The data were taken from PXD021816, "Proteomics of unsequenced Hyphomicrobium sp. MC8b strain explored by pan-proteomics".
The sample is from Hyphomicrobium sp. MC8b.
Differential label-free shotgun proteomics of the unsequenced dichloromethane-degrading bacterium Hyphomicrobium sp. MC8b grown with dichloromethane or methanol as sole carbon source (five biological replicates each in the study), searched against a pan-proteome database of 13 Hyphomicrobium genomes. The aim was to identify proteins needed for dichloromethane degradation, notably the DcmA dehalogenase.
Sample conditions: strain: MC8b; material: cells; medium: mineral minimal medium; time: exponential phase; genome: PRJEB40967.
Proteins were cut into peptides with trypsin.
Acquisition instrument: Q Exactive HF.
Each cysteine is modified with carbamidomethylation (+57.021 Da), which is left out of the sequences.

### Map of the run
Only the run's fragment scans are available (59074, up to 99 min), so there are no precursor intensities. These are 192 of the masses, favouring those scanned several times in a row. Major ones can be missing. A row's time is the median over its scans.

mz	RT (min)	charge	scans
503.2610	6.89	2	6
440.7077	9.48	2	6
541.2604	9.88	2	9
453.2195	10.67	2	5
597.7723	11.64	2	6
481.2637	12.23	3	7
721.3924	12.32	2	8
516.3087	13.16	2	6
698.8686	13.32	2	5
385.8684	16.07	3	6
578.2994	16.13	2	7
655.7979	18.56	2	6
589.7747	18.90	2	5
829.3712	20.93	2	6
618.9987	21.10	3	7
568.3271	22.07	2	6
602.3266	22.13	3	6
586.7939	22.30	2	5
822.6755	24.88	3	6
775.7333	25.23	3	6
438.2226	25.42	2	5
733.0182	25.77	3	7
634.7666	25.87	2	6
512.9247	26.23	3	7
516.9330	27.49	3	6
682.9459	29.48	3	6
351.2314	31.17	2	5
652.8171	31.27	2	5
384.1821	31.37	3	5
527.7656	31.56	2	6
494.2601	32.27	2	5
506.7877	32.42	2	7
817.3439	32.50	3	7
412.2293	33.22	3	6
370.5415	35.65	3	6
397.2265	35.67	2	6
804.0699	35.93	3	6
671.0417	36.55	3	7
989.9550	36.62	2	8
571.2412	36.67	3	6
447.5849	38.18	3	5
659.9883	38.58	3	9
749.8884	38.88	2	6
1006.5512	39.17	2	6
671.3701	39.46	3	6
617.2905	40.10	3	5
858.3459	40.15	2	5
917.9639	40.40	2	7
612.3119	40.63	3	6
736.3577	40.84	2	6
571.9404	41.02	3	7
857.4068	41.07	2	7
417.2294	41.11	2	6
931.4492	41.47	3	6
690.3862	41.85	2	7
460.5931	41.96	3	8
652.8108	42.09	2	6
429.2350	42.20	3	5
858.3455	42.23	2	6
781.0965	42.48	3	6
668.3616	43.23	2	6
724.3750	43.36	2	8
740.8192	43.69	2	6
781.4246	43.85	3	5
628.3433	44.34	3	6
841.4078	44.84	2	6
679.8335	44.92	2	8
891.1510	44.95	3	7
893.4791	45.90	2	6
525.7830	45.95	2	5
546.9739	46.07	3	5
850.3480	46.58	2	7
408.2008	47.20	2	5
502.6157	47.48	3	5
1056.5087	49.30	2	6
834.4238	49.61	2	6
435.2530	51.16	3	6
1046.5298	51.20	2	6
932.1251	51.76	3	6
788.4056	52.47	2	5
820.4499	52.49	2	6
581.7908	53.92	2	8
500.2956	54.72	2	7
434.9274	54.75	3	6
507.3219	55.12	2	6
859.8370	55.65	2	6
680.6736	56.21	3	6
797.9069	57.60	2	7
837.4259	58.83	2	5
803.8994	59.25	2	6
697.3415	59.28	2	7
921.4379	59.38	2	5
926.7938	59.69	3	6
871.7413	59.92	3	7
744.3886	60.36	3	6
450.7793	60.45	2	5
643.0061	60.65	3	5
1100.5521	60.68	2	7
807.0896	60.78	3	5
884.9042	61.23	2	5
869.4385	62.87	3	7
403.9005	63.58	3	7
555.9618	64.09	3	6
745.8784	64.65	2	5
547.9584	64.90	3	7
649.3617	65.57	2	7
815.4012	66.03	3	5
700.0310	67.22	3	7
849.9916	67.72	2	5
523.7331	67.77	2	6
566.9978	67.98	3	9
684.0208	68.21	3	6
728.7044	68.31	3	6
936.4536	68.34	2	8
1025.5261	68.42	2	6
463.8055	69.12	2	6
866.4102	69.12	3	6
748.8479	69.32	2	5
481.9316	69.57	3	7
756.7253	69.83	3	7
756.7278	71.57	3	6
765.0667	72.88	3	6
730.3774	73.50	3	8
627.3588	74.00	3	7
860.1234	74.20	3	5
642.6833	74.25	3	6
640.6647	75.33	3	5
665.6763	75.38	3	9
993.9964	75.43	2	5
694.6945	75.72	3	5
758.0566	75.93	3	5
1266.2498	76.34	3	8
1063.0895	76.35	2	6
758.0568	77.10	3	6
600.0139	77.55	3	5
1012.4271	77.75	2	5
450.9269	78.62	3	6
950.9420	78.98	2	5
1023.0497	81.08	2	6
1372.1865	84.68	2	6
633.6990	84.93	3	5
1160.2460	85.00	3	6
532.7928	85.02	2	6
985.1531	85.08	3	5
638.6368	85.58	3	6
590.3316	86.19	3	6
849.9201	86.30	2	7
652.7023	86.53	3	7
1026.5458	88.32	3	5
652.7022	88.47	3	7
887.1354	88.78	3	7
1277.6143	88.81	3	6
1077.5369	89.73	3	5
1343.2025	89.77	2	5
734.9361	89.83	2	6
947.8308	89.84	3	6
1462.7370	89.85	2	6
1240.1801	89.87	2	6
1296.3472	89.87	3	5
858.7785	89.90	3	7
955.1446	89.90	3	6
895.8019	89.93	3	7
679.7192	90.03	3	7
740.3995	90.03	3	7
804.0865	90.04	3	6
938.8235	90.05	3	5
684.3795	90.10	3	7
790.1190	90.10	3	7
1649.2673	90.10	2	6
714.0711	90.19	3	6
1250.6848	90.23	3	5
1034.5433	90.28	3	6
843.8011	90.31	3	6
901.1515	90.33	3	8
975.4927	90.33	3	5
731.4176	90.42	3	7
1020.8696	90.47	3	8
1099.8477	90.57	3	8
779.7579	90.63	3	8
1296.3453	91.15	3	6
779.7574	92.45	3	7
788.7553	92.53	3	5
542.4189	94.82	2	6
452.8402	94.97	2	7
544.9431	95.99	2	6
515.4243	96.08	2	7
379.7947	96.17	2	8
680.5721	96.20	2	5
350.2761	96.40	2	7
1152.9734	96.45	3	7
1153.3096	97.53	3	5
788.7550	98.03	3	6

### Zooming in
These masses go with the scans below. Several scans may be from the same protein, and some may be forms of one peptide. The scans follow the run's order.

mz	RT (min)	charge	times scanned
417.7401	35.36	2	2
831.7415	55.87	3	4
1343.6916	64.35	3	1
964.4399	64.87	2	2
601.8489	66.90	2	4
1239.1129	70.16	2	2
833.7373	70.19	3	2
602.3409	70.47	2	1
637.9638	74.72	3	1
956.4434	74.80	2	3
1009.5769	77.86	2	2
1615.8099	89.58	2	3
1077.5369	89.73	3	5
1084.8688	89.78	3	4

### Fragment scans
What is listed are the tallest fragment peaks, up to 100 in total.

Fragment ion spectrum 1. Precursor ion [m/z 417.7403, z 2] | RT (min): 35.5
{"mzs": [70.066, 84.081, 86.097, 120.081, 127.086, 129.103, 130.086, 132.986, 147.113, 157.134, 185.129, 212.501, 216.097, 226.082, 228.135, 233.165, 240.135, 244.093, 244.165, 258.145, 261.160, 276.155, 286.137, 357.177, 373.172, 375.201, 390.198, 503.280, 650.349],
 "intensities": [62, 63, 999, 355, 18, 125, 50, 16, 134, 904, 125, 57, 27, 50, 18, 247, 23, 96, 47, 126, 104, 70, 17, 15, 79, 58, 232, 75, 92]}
Peptide matches:
  AIFINEK (high, 90%)
From: Succinate--CoA ligase [ADP-forming] subunit alpha (sucD, A0A1I7NRM8, Hyphomicrobium facile)
Peak labels:
84.081  Imm-K-NH3
86.097  Imm-L/I
120.081  Imm-F
129.103  y1-H2O
130.086  y1-NH3
147.113  y1
157.134  a2
185.129  b2
216.097  NE-CO internal
226.082  NE-H2O internal
228.135  IN internal
233.165  IF-CO internal
244.093  NE internal
258.145  y2-H2O
261.160  IF internal
276.155  y2
357.177  INE internal
373.172  y3-NH3
375.201  FIN internal
390.198  y3
503.280  y4
650.349  y5

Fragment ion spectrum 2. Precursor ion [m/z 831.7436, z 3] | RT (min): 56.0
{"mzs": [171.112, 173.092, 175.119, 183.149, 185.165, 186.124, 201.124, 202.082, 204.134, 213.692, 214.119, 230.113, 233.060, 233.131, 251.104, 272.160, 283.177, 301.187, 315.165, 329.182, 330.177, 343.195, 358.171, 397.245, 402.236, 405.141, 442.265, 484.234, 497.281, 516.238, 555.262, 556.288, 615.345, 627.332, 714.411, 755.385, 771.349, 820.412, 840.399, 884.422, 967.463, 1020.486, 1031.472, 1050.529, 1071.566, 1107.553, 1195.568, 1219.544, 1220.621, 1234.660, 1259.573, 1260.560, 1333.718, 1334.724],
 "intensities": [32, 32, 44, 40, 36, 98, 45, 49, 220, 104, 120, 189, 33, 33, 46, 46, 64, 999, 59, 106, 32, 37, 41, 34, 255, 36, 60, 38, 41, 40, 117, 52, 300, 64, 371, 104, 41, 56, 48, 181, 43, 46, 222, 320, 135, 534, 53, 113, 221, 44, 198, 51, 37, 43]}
Peptide matches:
  IGTFHAQEM[Oxidation]IDYGSNVVGGVTPGK (very high, 99%)
From: Succinate--CoA ligase [ADP-forming] subunit alpha (sucD, A0A1I7NRM8, Hyphomicrobium facile)
Peak labels:
171.112  b2
186.124  y2-H2O
201.124  VT internal
202.082  SN internal
204.134  y2
214.119  NV internal
272.160  b3
283.177  y3-H2O
301.187  y3
315.165  GGVT internal
358.171  GSNV internal
402.236  y4
405.141  QEM[Oxidation] internal
484.234  FHAQ internal
516.238  b9^2
556.288  b5
615.345  y7
627.332  b6
714.411  y8
755.385  b7
884.422  b8
967.463  b9-CH4SO
1031.472  b9
1071.566  y12
1195.568  b11-CH4SO
1234.660  y13
1259.573  b11

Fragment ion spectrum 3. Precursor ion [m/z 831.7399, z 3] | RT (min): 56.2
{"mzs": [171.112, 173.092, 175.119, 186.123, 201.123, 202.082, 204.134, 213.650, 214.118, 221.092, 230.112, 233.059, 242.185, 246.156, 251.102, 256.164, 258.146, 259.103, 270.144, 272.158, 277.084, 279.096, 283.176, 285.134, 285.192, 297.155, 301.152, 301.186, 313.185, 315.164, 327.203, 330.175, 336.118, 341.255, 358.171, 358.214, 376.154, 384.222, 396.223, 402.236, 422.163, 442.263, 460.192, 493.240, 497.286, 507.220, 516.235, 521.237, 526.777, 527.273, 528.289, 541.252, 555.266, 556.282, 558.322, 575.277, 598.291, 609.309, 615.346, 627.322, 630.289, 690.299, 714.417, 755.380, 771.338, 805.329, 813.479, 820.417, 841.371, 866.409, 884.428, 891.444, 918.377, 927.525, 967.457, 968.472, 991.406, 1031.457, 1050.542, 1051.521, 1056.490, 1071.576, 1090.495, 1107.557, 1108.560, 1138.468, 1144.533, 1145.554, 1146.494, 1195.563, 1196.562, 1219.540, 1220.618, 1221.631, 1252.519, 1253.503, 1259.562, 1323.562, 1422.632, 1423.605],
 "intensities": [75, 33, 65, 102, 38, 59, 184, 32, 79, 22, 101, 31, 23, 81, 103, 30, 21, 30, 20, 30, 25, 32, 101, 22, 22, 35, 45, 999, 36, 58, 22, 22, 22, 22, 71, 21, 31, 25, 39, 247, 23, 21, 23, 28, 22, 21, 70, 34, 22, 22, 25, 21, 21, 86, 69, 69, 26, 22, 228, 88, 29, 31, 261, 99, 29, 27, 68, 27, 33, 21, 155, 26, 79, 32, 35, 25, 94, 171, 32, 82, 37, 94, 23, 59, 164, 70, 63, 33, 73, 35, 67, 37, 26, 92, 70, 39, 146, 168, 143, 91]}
The same precursor as scan 2 and at about the same time. The peaks in common include scan 2's b9^2, b11, y2, y3, y4, y7, y8 and y12.
Peptide matches:
  IGTFHAQEM[Oxidation]IDYGSNVVGGVTPGK (very high, 99%)
From: Succinate--CoA ligase [ADP-forming] subunit alpha (sucD, A0A1I7NRM8, Hyphomicrobium facile)
Peak labels:
171.112  b2
186.123  y2-H2O
201.123  VT internal
202.082  SN internal
204.134  y2
214.118  NV internal
221.092  YG internal
251.102  DY-CO internal
256.164  VVG internal
258.146  GVT internal
259.103  GSN internal
272.158  b3
277.084  EM[Oxidation] internal
279.096  DY internal
283.176  y3-H2O
285.134  FH internal
301.152  SNV internal
301.186  y3
313.185  NVV internal
315.164  GGVT internal
336.118  DYG internal
358.171  GSNV internal
376.154  M[Oxidation]ID internal
384.222  y4-H2O
402.236  y4
422.163  YGSN internal
507.220  b9-H2O^2
516.235  b9^2
528.289  a5
556.282  b5
558.322  y6
609.309  b6-H2O
615.346  y7
627.322  b6
630.289  b11^2
714.417  y8
755.380  b7
813.479  y9
866.409  b8-H2O
884.428  b8
927.525  y10
967.457  b9-CH4SO
1031.457  b9
1071.576  y12
1144.533  b10
1145.554  b22^2
1195.563  b11-CH4SO
1259.562  b11
1422.632  b12

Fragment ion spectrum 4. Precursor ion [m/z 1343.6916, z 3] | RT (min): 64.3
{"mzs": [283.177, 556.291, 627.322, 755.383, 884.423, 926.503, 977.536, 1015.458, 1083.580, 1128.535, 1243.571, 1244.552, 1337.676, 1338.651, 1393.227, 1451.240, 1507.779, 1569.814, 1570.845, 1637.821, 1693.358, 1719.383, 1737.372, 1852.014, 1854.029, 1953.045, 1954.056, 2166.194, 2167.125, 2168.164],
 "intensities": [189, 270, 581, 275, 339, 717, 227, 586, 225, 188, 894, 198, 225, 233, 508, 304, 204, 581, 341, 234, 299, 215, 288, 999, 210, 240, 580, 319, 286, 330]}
Relative to scan 2, the neutral mass is about 1535.84 Da heavier. The peaks in common include scan 2's b5, b6, b7 and b8.
Peptide matches:
  IGTFHAQEMIDYGSN[Deamidated]VVGGVTPGKGGTSHLGRPVFNTVK (moderate, 75%)
  IGTFHAQEMIDYGSNVVGGVTPGKGGTSHLGRPVFNTVK via the M+1 peak (very low, 15%)
From: Succinate--CoA ligase [ADP-forming] subunit alpha (sucD, A0A1I7NRM8, Hyphomicrobium facile)
Peak labels under the best match:
283.177  PGK internal
556.291  b5
627.322  b6
755.383  b7
884.423  b8
926.503  y18^2
1015.458  b9
1083.580  y22^2
1128.535  b10
1243.571  b11
1337.676  precursor-H2O^3
1451.240  y29^2
1507.779  y30^2
1637.821  y32^2
1693.358  y33-NH3^2
1737.372  y34^2
1852.014  y18
1953.045  y19
2166.194  y22

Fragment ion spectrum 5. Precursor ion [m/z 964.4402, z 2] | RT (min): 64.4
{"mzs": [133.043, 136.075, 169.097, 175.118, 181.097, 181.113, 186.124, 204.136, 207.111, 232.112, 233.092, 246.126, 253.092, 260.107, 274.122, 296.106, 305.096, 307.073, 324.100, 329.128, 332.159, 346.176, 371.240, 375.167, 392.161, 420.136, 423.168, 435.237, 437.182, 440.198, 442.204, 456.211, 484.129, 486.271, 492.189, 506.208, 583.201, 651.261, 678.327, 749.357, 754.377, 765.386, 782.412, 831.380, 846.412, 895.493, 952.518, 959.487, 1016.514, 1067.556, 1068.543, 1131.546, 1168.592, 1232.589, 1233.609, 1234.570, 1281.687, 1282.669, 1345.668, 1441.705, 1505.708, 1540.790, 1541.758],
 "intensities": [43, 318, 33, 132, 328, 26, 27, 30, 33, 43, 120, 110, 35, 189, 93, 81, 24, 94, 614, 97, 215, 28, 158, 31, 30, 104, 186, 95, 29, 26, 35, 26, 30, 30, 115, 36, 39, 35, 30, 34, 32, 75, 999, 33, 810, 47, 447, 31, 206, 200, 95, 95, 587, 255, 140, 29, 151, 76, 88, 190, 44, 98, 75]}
Peptide matches:
  YCVCITDGIPAQDM[Oxidation]IR (very high, 99%)
From: Succinate--CoA ligase [ADP-forming] subunit alpha (sucD, A0A1I7NRM8, Hyphomicrobium facile)
Peak labels:
133.043  Imm-C(cam)
136.075  Imm-Y
175.118  y1
296.106  a2
324.100  b2
371.240  y3-CH4SO
375.167  CIT internal
420.136  CVC internal
423.168  b3
435.237  y3
583.201  b4
678.327  y5
749.357  y6
782.412  y7-CH4SO
846.412  y7
895.493  y8-CH4SO
952.518  y9-CH4SO
959.487  y8
1016.514  y9
1131.546  y10
1168.592  y11-CH4SO
1232.589  y11
1345.668  y12
1441.705  y13-CH4SO
1505.708  y13

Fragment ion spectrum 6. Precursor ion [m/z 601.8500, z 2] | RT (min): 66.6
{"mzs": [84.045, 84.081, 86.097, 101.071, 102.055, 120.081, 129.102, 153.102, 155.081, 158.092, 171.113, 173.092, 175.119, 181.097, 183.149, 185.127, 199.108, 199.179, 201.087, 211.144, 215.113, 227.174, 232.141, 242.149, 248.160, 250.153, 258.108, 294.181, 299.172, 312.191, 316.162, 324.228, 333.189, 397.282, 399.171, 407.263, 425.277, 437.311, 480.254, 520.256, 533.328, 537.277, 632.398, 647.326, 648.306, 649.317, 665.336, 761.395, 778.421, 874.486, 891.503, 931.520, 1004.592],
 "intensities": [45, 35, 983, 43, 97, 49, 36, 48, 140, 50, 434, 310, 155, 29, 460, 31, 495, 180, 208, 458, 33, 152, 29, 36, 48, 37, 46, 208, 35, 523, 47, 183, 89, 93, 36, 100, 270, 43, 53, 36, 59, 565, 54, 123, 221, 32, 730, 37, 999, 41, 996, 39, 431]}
Peptide matches:
  TPILIQGFTGR (very high, 99%)
From: Succinate--CoA ligase [ADP-forming] subunit alpha (sucD, A0A1I7NRM8, Hyphomicrobium facile)
Peak labels:
84.045  Imm-Q-NH3
86.097  Imm-L/I
101.071  Imm-Q
120.081  Imm-F
158.092  y1-NH3
171.113  a2
175.119  y1
181.097  b2-H2O
183.149  PI-CO internal
199.108  b2
199.179  IL-CO internal
211.144  PI internal
215.113  y2-NH3
227.174  IL internal
232.141  y2
242.149  IQ internal
294.181  b3-H2O
299.172  IQG internal
312.191  b3
316.162  y3-NH3
324.228  PIL internal
333.189  y3
397.282  a4
407.263  b4-H2O
425.277  b4
437.311  PILI internal
480.254  y4
520.256  y5-NH3
537.277  y5
647.326  y6-H2O
648.306  y6-NH3
665.336  y6
761.395  y7-NH3
778.421  y7
874.486  y8-NH3
891.503  y8
1004.592  y9

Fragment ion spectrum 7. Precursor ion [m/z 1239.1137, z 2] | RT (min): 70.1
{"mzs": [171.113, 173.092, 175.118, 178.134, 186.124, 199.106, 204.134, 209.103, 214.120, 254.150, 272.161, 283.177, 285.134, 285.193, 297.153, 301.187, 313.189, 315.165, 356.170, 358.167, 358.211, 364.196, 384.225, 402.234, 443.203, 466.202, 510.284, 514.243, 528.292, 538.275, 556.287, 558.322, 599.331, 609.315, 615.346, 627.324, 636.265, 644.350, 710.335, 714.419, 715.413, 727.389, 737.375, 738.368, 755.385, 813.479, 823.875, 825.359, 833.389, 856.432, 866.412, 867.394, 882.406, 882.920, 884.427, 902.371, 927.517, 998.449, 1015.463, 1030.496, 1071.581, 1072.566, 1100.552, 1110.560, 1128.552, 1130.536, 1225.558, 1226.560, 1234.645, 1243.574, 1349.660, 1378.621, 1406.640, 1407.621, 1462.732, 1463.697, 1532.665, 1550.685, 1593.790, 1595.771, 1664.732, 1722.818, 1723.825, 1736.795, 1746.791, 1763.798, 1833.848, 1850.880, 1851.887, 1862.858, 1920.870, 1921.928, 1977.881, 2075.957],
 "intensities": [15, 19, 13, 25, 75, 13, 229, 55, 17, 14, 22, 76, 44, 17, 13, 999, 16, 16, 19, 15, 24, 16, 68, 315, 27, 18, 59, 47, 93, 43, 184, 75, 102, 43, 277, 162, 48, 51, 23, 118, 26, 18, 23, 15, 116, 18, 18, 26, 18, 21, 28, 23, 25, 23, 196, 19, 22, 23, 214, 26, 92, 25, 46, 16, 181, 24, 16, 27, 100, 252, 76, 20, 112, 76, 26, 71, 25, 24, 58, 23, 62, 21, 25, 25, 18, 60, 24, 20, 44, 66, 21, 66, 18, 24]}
Against scan 3, this peptide measures about 15.99 Da lighter. Shared peaks include that scan's y3, y4, y6, y7, y8, y9, y10 and y12. Moved by the same mass: scan 3's b9 to 1015.463, b10 to 1128.552, b11 to 1243.574, b12 to 1406.640.
Peptide matches:
  IGTFHAQEMIDYGSNVVGGVTPGK (very high, 99%)
From: Succinate--CoA ligase [ADP-forming] subunit alpha (sucD, A0A1I7NRM8, Hyphomicrobium facile)
Peak labels:
171.113  b2
186.124  y2-H2O
199.106  TP internal
204.134  y2
209.103  HA internal
214.120  NV internal
254.150  b3-H2O
272.161  b3
283.177  y3-H2O
285.134  FH internal
301.187  y3
313.189  NVV internal
315.165  GGVT internal
356.170  FHA internal
384.225  y4-H2O
402.234  y4
443.203  GTFH internal
466.202  HAQE internal
528.292  a5
538.275  b5-H2O
556.287  b5
558.322  y6
599.331  a6
609.315  b6-H2O
615.346  y7
627.324  b6
714.419  y8
727.389  a7
737.375  b7-H2O
755.385  b7
813.479  y9
823.875  b15-H2O^2
856.432  a8
866.412  b8-H2O
867.394  b8-NH3
882.406  b16^2
884.427  b8
927.517  y10
998.449  b9-NH3
1015.463  b9
1071.581  y12
1100.552  a10
1128.552  b10
1225.558  b11-H2O
1226.560  b11-NH3
1234.645  y13
1243.574  b11
1349.660  y14
1406.640  b12
1462.732  y15
1532.665  b14-H2O
1550.685  b14
1593.790  y16
1664.732  b15
1722.818  y17
1723.825  y17+i
1746.791  b16-NH3
1763.798  b16
1833.848  y18-NH3
1850.880  y18
1851.887  y18+i
1862.858  b17
1921.928  y19
2075.957  b20

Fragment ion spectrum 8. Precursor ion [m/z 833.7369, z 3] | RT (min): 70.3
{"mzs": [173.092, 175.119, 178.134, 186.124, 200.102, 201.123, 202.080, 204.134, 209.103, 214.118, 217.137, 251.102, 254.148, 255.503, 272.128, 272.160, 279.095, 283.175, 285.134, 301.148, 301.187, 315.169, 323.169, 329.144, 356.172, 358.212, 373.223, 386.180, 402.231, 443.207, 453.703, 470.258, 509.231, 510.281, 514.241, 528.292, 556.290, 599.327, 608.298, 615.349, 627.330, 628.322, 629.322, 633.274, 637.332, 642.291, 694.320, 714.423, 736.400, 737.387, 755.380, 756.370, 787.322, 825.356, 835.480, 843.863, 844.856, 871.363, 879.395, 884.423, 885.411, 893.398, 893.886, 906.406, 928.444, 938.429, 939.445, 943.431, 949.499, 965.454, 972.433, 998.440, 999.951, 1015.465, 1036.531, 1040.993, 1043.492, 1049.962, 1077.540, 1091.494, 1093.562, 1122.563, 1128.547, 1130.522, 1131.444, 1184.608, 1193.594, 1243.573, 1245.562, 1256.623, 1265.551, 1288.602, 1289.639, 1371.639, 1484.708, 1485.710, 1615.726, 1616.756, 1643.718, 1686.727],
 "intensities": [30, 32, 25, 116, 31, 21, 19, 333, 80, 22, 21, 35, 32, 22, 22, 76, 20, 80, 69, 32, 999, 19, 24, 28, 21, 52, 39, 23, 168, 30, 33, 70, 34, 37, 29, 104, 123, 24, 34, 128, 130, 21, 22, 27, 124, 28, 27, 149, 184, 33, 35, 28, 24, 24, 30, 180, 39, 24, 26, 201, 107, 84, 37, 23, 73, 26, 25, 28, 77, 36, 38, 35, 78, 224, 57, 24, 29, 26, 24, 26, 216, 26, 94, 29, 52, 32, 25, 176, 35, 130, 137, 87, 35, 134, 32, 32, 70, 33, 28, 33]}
Peptide matches: unassigned

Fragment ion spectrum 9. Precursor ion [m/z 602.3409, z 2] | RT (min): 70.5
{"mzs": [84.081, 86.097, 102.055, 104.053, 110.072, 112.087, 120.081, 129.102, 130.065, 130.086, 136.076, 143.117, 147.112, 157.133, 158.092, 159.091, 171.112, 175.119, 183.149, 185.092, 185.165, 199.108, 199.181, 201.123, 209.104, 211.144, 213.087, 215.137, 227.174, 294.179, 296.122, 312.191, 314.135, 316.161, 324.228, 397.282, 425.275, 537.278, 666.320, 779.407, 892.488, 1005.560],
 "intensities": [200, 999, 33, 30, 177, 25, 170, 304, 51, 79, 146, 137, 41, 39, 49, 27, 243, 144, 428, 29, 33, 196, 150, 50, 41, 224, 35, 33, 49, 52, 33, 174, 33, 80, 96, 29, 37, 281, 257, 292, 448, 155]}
Compared with scan 6, the neutral mass is about 0.98 Da heavier. Recurring here: that scan's b2, b3, b4, y1 and y5. Shifted by that mass: that scan's y6 to 666.320, y7 to 779.407, y8 to 892.488.
Peptide matches:
  TPILIQ[Deamidated]GFTGR (very high, 99%)
From: Succinate--CoA ligase [ADP-forming] subunit alpha (sucD, A0A1I7NRM8, Hyphomicrobium facile)
Peak labels:
86.097  Imm-L/I
112.087  Imm-R-NH3
120.081  Imm-F
158.092  y1-NH3
171.112  a2
175.119  y1
183.149  PI-CO internal
199.108  b2
199.181  IL-CO internal
211.144  PI internal
227.174  IL internal
294.179  b3-H2O
312.191  b3
316.161  y3-NH3
324.228  PIL internal
397.282  a4
425.275  b4
537.278  y5
666.320  y6
779.407  y7
892.488  y8

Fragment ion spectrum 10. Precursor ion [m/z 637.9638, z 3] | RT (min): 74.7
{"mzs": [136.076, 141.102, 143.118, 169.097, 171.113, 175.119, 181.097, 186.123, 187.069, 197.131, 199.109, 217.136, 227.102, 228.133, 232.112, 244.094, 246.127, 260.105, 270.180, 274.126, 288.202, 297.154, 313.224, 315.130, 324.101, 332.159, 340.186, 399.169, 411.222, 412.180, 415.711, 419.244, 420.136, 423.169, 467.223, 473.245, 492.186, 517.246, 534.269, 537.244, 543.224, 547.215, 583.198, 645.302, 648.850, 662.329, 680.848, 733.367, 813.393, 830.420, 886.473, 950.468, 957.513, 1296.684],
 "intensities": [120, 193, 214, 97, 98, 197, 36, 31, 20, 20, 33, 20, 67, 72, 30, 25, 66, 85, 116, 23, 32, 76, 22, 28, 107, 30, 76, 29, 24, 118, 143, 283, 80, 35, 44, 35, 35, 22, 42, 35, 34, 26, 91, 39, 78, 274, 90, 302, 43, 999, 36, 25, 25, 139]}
Relative to scan 5, this peptide measures about 16.00 Da lighter. Shared peaks include scan 5's b2, b3, b4 and y1. Shifted by that mass: that scan's y3 to 419.244, y5 to 662.329, y6 to 733.367, y7 to 830.420.
Peptide matches:
  YCVCITDGIPAQDMIR (very high, 99%)
From: Succinate--CoA ligase [ADP-forming] subunit alpha (sucD, A0A1I7NRM8, Hyphomicrobium facile)
Peak labels:
136.076  Imm-Y
141.102  PA-CO internal
143.118  GI-CO internal
169.097  PA internal
171.113  GI internal
175.119  y1
232.112  CV-CO internal
244.094  QD internal
260.105  CV internal
288.202  y2
297.154  PAQ internal
315.130  AQD internal
324.101  b2
412.180  PAQD internal
415.711  y7^2
419.244  y3
420.136  CVC internal
423.169  b3
517.246  y4-NH3
534.269  y4
543.224  PAQDM internal
583.198  b4
645.302  y5-NH3
662.329  y5
733.367  y6
813.393  y7-NH3
830.420  y7

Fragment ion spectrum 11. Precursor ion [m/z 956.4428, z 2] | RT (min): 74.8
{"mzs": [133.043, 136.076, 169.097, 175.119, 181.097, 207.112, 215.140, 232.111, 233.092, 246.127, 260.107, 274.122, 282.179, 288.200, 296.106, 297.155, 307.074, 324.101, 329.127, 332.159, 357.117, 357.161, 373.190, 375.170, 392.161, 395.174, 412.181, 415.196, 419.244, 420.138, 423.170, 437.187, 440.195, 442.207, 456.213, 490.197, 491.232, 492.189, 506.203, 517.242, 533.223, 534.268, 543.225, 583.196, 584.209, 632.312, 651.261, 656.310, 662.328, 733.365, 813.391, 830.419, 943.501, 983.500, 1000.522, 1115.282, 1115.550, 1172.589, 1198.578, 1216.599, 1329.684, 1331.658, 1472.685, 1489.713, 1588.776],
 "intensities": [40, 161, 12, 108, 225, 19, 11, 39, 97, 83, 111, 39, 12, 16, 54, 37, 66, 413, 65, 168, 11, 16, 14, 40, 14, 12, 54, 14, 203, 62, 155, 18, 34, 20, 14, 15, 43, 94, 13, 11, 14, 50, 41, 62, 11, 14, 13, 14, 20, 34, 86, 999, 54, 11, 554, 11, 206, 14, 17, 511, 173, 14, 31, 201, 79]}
The same neutral mass as scan 10, in a different charge state and at about the same time. Shared peaks include that scan's b4, y1, y2, y3, y4, y5, y6 and y7.
Peptide matches:
  YCVCITDGIPAQDMIR (very high, 99%)
From: Succinate--CoA ligase [ADP-forming] subunit alpha (sucD, A0A1I7NRM8, Hyphomicrobium facile)
Peak labels:
133.043  Imm-C(cam)
136.076  Imm-Y
169.097  PA internal
175.119  y1
215.140  IT internal
232.111  CV-CO internal
246.127  CI-CO internal
260.107  CV internal
274.122  CI internal
282.179  IPA internal
288.200  y2
296.106  a2
297.155  PAQ internal
324.101  b2
357.161  CIT-H2O internal
373.190  VCI internal
375.170  CIT internal
395.174  a3
412.181  PAQD internal
419.244  y3
420.138  CVC internal
423.170  b3
490.197  CITD internal
517.242  y4-NH3
533.223  CVCI internal
534.268  y4
543.225  PAQDM internal
583.196  b4
656.310  PAQDMI internal
662.328  y5
733.365  y6
813.391  y7-NH3
830.419  y7
943.501  y8
983.500  y9-NH3
1000.522  y9
1115.550  y10
1198.578  y11-H2O
1216.599  y11
1329.684  y12
1472.685  y13-NH3
1489.713  y13
1588.776  y14

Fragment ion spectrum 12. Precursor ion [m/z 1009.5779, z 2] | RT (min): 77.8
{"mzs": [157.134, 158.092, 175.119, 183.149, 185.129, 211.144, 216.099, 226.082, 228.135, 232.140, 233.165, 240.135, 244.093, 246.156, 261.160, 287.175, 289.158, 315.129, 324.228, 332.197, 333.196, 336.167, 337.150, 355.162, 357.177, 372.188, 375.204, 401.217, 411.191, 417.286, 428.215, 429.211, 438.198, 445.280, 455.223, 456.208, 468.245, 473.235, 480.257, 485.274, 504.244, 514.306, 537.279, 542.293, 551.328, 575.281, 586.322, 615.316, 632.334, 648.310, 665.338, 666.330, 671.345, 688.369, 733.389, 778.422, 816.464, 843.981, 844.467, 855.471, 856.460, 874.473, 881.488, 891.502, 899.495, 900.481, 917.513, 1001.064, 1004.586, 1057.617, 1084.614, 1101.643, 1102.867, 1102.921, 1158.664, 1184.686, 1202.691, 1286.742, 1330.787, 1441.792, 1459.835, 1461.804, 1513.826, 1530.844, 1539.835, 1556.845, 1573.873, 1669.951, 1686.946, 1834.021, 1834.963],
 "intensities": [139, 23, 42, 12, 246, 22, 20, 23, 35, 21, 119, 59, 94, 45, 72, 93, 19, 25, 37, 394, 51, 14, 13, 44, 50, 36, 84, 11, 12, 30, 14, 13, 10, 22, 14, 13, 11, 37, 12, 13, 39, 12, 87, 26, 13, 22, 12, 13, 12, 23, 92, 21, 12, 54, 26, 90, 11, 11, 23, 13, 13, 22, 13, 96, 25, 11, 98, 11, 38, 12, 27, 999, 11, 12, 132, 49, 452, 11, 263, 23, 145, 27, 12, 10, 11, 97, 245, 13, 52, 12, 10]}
Against scan 6, the neutral mass is about 815.46 Da heavier. Shared peaks include scan 6's y1, y2, y4, y5, y6, y7, y8 and y9.
Peptide matches:
  AIFINEKTPILIQGFTGR (very high, 99%)
From: Succinate--CoA ligase [ADP-forming] subunit alpha (sucD, A0A1I7NRM8, Hyphomicrobium facile)
Peak labels:
157.134  a2
158.092  y1-NH3
175.119  y1
183.149  PI-CO internal
185.129  b2
211.144  PI internal
216.099  NE-CO internal
226.082  NE-H2O internal
228.135  IN internal
232.140  y2
233.165  IF-CO internal
244.093  NE internal
261.160  IF internal
324.228  PIL internal
332.197  b3
357.177  INE internal
372.188  NEK internal
375.204  FIN internal
417.286  a4
445.280  b4
473.235  NEKT internal
480.257  y4
485.274  INEK internal
504.244  FINE internal
537.279  y5
542.293  b5-NH3
551.328  y10^2
648.310  y6-NH3
665.338  y6
671.345  b6-NH3
688.369  b6
778.422  y7
816.464  b7
843.981  y15^2
874.473  y8-NH3
891.502  y8
899.495  b8-H2O
900.481  b8-NH3
917.513  b8
1001.064  precursor-NH3^2
1004.586  y9
1084.614  y10-NH3
1101.643  y10
1184.686  y11-H2O
1202.691  y11
1330.787  y12
1459.835  y13
1556.845  y14-NH3
1573.873  y14
1686.946  y15
1834.021  y16

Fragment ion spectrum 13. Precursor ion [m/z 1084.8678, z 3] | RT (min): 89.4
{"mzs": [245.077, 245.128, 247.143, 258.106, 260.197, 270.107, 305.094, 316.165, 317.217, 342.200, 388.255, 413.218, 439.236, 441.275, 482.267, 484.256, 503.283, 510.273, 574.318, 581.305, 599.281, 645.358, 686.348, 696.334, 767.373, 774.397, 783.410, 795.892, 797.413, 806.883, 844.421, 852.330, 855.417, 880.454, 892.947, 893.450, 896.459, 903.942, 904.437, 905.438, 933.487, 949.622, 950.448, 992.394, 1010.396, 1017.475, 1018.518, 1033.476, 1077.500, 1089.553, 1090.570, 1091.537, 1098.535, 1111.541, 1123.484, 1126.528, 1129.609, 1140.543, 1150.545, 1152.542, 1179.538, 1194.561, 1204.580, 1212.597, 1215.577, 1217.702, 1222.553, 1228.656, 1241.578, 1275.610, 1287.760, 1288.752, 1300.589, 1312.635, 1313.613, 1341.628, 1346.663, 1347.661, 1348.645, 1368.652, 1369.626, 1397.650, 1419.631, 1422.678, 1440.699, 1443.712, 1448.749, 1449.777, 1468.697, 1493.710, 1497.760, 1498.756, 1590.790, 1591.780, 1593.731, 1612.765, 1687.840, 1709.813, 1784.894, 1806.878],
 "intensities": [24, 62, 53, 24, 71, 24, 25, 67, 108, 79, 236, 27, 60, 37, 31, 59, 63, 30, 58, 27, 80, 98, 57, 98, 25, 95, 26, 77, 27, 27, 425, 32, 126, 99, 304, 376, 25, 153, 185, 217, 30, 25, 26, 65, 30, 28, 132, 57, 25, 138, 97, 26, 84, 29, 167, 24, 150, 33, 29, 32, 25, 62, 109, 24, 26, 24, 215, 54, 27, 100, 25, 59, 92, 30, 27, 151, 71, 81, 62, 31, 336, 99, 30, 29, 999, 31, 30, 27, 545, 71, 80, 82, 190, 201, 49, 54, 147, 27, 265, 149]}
Peptide matches:
  GAVDETGAEASIVFVPPPFAADAIMEAADAGIK with a sodium ion in place of a proton (+21.982 Da) (unlocalised) (high, 90%)
From: a variant or close relative of Succinate--CoA ligase [ADP-forming] subunit alpha (sucD, A0A1I7NRM8, Hyphomicrobium facile)
Peak labels:
245.077  DE internal
245.128  PF internal
247.143  VF internal
258.106  AAD internal
260.197  y2
316.165  PFA internal
317.217  y3
388.255  y4
413.218  PPFA internal
439.236  PPPF internal
484.256  PPFAA internal
503.283  y5
510.273  PPPFA internal
574.318  y6
581.305  PPPFAA internal
599.281  PPFAAD internal
645.358  y7
774.397  y8
795.892  y16^2
844.421  y17^2
852.330  b9
892.947  y18^2
893.450  y18^2+i
905.438  y9
933.487  y19-H2O^2
992.394  b11-H2O
1010.396  b11
1018.518  y10
1089.553  y11
1123.484  b12
1194.561  a13
1204.580  y12
1222.553  b13
1275.610  y13
1341.628  a14
1346.663  y14
1347.661  y14+i
1369.626  b14
1440.699  a15
1468.697  b15
1493.710  y15
1590.790  y16
1591.780  y16+i
1687.840  y17
1784.894  y18

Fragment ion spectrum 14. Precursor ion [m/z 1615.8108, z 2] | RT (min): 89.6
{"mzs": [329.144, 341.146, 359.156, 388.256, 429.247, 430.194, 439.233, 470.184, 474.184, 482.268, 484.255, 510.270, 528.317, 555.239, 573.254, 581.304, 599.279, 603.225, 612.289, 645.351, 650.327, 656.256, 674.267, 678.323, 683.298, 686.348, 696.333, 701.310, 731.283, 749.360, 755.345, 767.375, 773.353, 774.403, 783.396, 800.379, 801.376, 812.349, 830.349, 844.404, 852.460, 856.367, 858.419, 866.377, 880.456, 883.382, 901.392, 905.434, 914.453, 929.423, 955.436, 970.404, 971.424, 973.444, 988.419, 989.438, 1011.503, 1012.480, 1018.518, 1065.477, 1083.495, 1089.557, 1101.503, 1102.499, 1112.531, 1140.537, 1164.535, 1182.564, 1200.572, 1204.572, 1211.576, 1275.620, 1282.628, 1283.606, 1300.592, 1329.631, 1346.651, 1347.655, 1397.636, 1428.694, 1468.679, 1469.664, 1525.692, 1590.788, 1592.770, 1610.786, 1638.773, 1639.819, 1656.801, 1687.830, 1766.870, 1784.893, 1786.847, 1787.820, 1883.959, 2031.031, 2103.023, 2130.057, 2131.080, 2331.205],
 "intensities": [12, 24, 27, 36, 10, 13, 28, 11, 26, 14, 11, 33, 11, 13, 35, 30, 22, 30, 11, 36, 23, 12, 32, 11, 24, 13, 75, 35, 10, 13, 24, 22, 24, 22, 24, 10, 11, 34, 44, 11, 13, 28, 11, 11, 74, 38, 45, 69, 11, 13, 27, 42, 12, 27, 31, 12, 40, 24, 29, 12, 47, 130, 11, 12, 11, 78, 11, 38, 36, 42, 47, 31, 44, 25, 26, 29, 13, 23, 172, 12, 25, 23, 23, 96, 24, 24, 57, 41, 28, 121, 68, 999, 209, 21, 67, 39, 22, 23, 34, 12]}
Compared with scan 13, this peptide measures about 21.97 Da lighter. Shared peaks include that scan's y10, y11, y12, y13, y14, y16, y17 and y18. Shifted by that mass: scan 13's b9 to 830.349, b11 to 988.419, b12 to 1101.503, b13 to 1200.572, b14 to 1347.655.
Peptide matches:
  GAVDETGAEASIVFVPPPFAADAIMEAADAGIK (high, 90%)
From: a variant or close relative of Succinate--CoA ligase [ADP-forming] subunit alpha (sucD, A0A1I7NRM8, Hyphomicrobium facile)
Peak labels:
329.144  GAEA internal
359.156  ETGA internal
388.256  y4
439.233  PPPF internal
484.255  PPFAA internal
510.270  PPPFA internal
555.239  b6-H2O
573.254  b6
581.304  PPPFAA internal
599.279  PPFAAD internal
645.351  y7
683.298  b8-H2O
701.310  b8
774.403  y8
812.349  b9-H2O
830.349  b9
883.382  b10-H2O
901.392  b10
905.434  y9
970.404  b11-H2O
988.419  b11
1018.518  y10
1083.495  b12-H2O
1089.557  y11
1101.503  b12
1102.499  b12+i
1182.564  b13-H2O
1200.572  b13
1204.572  y12
1275.620  y13
1329.631  b14-H2O
1346.651  y14
1347.655  b14
1428.694  b15-H2O
1590.788  y16
1687.830  y17
1766.870  y18-H2O
1784.893  y18
1883.959  y19
2031.031  y20
2130.057  y21

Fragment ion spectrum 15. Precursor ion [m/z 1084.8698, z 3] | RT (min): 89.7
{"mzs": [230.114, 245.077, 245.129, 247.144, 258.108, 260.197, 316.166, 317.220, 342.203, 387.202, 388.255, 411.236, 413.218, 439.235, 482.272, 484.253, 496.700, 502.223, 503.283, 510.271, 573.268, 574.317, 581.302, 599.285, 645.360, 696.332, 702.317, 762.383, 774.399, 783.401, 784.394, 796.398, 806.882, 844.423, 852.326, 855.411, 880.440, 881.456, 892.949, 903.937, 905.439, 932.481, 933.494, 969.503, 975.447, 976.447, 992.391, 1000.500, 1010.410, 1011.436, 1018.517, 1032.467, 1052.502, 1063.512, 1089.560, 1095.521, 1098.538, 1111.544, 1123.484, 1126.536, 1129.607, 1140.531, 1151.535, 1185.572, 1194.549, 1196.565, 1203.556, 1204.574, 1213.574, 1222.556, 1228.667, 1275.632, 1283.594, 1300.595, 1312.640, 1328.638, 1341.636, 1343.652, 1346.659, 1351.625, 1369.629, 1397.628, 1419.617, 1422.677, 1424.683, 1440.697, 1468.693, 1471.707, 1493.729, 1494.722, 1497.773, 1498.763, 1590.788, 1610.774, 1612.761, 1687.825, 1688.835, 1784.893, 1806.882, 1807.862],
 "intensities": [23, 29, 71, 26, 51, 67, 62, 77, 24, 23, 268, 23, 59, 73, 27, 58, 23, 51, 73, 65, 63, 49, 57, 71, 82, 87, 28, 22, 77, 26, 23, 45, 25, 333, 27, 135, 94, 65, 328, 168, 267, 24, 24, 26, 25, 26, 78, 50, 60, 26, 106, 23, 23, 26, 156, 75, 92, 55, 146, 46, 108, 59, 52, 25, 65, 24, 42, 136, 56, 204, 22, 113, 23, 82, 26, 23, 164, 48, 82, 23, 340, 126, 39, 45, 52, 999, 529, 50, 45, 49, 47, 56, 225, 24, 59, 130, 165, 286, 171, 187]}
The same precursor as scan 13 and at about the same time. A modification may sit on another residue here, which would move the fragments between the two sites. Shared peaks include scan 13's y13, y14, y15, y16, y17, y17^2, y18 and y18^2.
Peptide matches:
  GAVDETGAEASIVFVPPPFAADAIMEAADAGIK, carrying a sodium ion in place of a proton (+21.982 Da) at an undetermined site (high, 90%)
From: a variant or close relative of Succinate--CoA ligase [ADP-forming] subunit alpha (sucD, A0A1I7NRM8, Hyphomicrobium facile)
Peak labels:
230.114  TGA internal
245.129  PF internal
247.144  VF internal
258.108  GAE internal
260.197  y2
316.166  PFA internal
317.220  y3
387.202  PFAA internal
388.255  y4
413.218  PPFA internal
439.235  PPPF internal
484.253  PPFAA internal
503.283  y5
510.271  PPPFA internal
573.268  PFAADA internal
574.317  y6
599.285  PPFAAD internal
645.360  y7
774.399  y8
844.423  y17^2
852.326  b9
892.949  y18^2
905.439  y9
992.391  b11-H2O
1000.500  y10-H2O
1010.410  b11
1018.517  y10
1089.560  y11
1123.484  b12
1204.574  y12
1222.556  b13
1275.632  y13
1328.638  y14-H2O
1341.636  a14
1346.659  y14
1351.625  b14-H2O
1369.629  b14
1440.697  a15
1468.693  b15
1493.729  y15
1494.722  y15+i
1590.788  y16
1687.825  y17
1688.835  y17+i
1784.893  y18

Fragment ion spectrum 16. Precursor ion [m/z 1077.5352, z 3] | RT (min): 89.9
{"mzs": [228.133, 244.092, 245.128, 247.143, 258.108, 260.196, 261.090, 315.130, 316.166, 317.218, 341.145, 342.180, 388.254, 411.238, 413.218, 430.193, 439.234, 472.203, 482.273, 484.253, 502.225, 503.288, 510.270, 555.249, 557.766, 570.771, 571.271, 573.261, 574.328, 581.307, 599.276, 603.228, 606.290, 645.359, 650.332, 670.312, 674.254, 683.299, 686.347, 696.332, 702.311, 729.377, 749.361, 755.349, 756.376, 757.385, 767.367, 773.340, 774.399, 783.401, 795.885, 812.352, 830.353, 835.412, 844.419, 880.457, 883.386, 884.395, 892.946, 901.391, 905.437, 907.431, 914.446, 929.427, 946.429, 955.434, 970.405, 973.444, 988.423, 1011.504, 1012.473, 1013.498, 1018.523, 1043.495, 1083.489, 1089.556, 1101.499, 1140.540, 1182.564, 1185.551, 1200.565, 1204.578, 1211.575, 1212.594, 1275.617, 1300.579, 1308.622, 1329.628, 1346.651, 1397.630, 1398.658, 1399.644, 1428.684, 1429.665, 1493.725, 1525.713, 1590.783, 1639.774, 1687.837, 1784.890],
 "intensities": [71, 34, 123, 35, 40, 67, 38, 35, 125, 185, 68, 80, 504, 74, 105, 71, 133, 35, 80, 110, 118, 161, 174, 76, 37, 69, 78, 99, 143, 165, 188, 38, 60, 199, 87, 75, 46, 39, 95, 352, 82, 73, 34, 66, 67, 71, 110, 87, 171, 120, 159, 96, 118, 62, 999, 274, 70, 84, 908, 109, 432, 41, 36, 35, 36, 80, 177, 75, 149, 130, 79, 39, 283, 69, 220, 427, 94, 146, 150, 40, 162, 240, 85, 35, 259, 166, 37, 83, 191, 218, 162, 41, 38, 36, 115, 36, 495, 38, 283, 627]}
Same neutral mass as scan 14, at another charge and at about the same time. Recurring here: that scan's y10, y11, y12, y13, y14, y16, y17 and y18.
Peptide matches:
  GAVDETGAEASIVFVPPPFAADAIMEAADAGIK (very high, 99%)
From: a variant or close relative of Succinate--CoA ligase [ADP-forming] subunit alpha (sucD, A0A1I7NRM8, Hyphomicrobium facile)
Peak labels:
228.133  b3
244.092  DAG internal
245.128  PF internal
247.143  VF internal
258.108  GAE internal
260.196  y2
261.090  ME internal
315.130  ADAG internal
316.166  PFA internal
317.218  y3
342.180  PPF internal
388.254  y4
413.218  PPFA internal
439.234  PPPF internal
472.203  b5
484.253  PPFAA internal
502.225  PFAAD internal
503.288  y5
510.270  PPPFA internal
555.249  b6-H2O
573.261  b6
574.328  y6
581.307  PPPFAA internal
645.359  y7
683.299  b8-H2O
756.376  y8-H2O
757.385  y8-NH3
774.399  y8
795.885  y16^2
812.352  b9-H2O
830.353  b9
835.412  y17-H2O^2
844.419  y17^2
883.386  b10-H2O
892.946  y18^2
901.391  b10
905.437  y9
970.405  b11-H2O
988.423  b11
1018.523  y10
1083.489  b12-H2O
1089.556  y11
1101.499  b12
1182.564  b13-H2O
1200.565  b13
1204.578  y12
1275.617  y13
1329.628  b14-H2O
1346.651  y14
1428.684  b15-H2O
1493.725  y15
1590.783  y16
1687.837  y17
1784.890  y18

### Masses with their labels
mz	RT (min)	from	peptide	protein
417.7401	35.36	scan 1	AIFINEK	sucD
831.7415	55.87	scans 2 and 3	IGTFHAQEM[Oxidation]IDYGSNVVGGVTPGK	sucD
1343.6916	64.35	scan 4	IGTFHAQEMIDYGSN[Deamidated]VVGGVTPGKGGTSHLGRPVFNTVK (uncertain)	sucD
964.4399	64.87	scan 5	YCVCITDGIPAQDM[Oxidation]IR	sucD
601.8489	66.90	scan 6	TPILIQGFTGR	sucD
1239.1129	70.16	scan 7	IGTFHAQEMIDYGSNVVGGVTPGK	sucD
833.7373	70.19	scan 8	unassigned	-
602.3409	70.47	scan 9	TPILIQ[Deamidated]GFTGR	sucD
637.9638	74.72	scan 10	YCVCITDGIPAQDMIR	sucD
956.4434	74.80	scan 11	YCVCITDGIPAQDMIR	sucD
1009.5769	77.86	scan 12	AIFINEKTPILIQGFTGR	sucD
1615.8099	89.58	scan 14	GAVDETGAEASIVFVPPPFAADAIMEAADAGIK	a variant or close relative of sucD
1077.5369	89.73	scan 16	GAVDETGAEASIVFVPPPFAADAIMEAADAGIK	a variant or close relative of sucD
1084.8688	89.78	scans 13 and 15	GAVDETGAEASIVFVPPPFAADAIMEAADAGIK with a sodium ion in place of a proton (+21.982 Da); the site is not settled	a variant or close relative of sucD

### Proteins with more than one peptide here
- Scans 1, 2, 3, 4, 5, 6, 7, 9, 10, 11, 12, 13, 14, 15 and 16: 7 peptides of Succinate--CoA ligase [ADP-forming] subunit alpha (sucD, A0A1I7NRM8, Hyphomicrobium facile) or of its close relatives.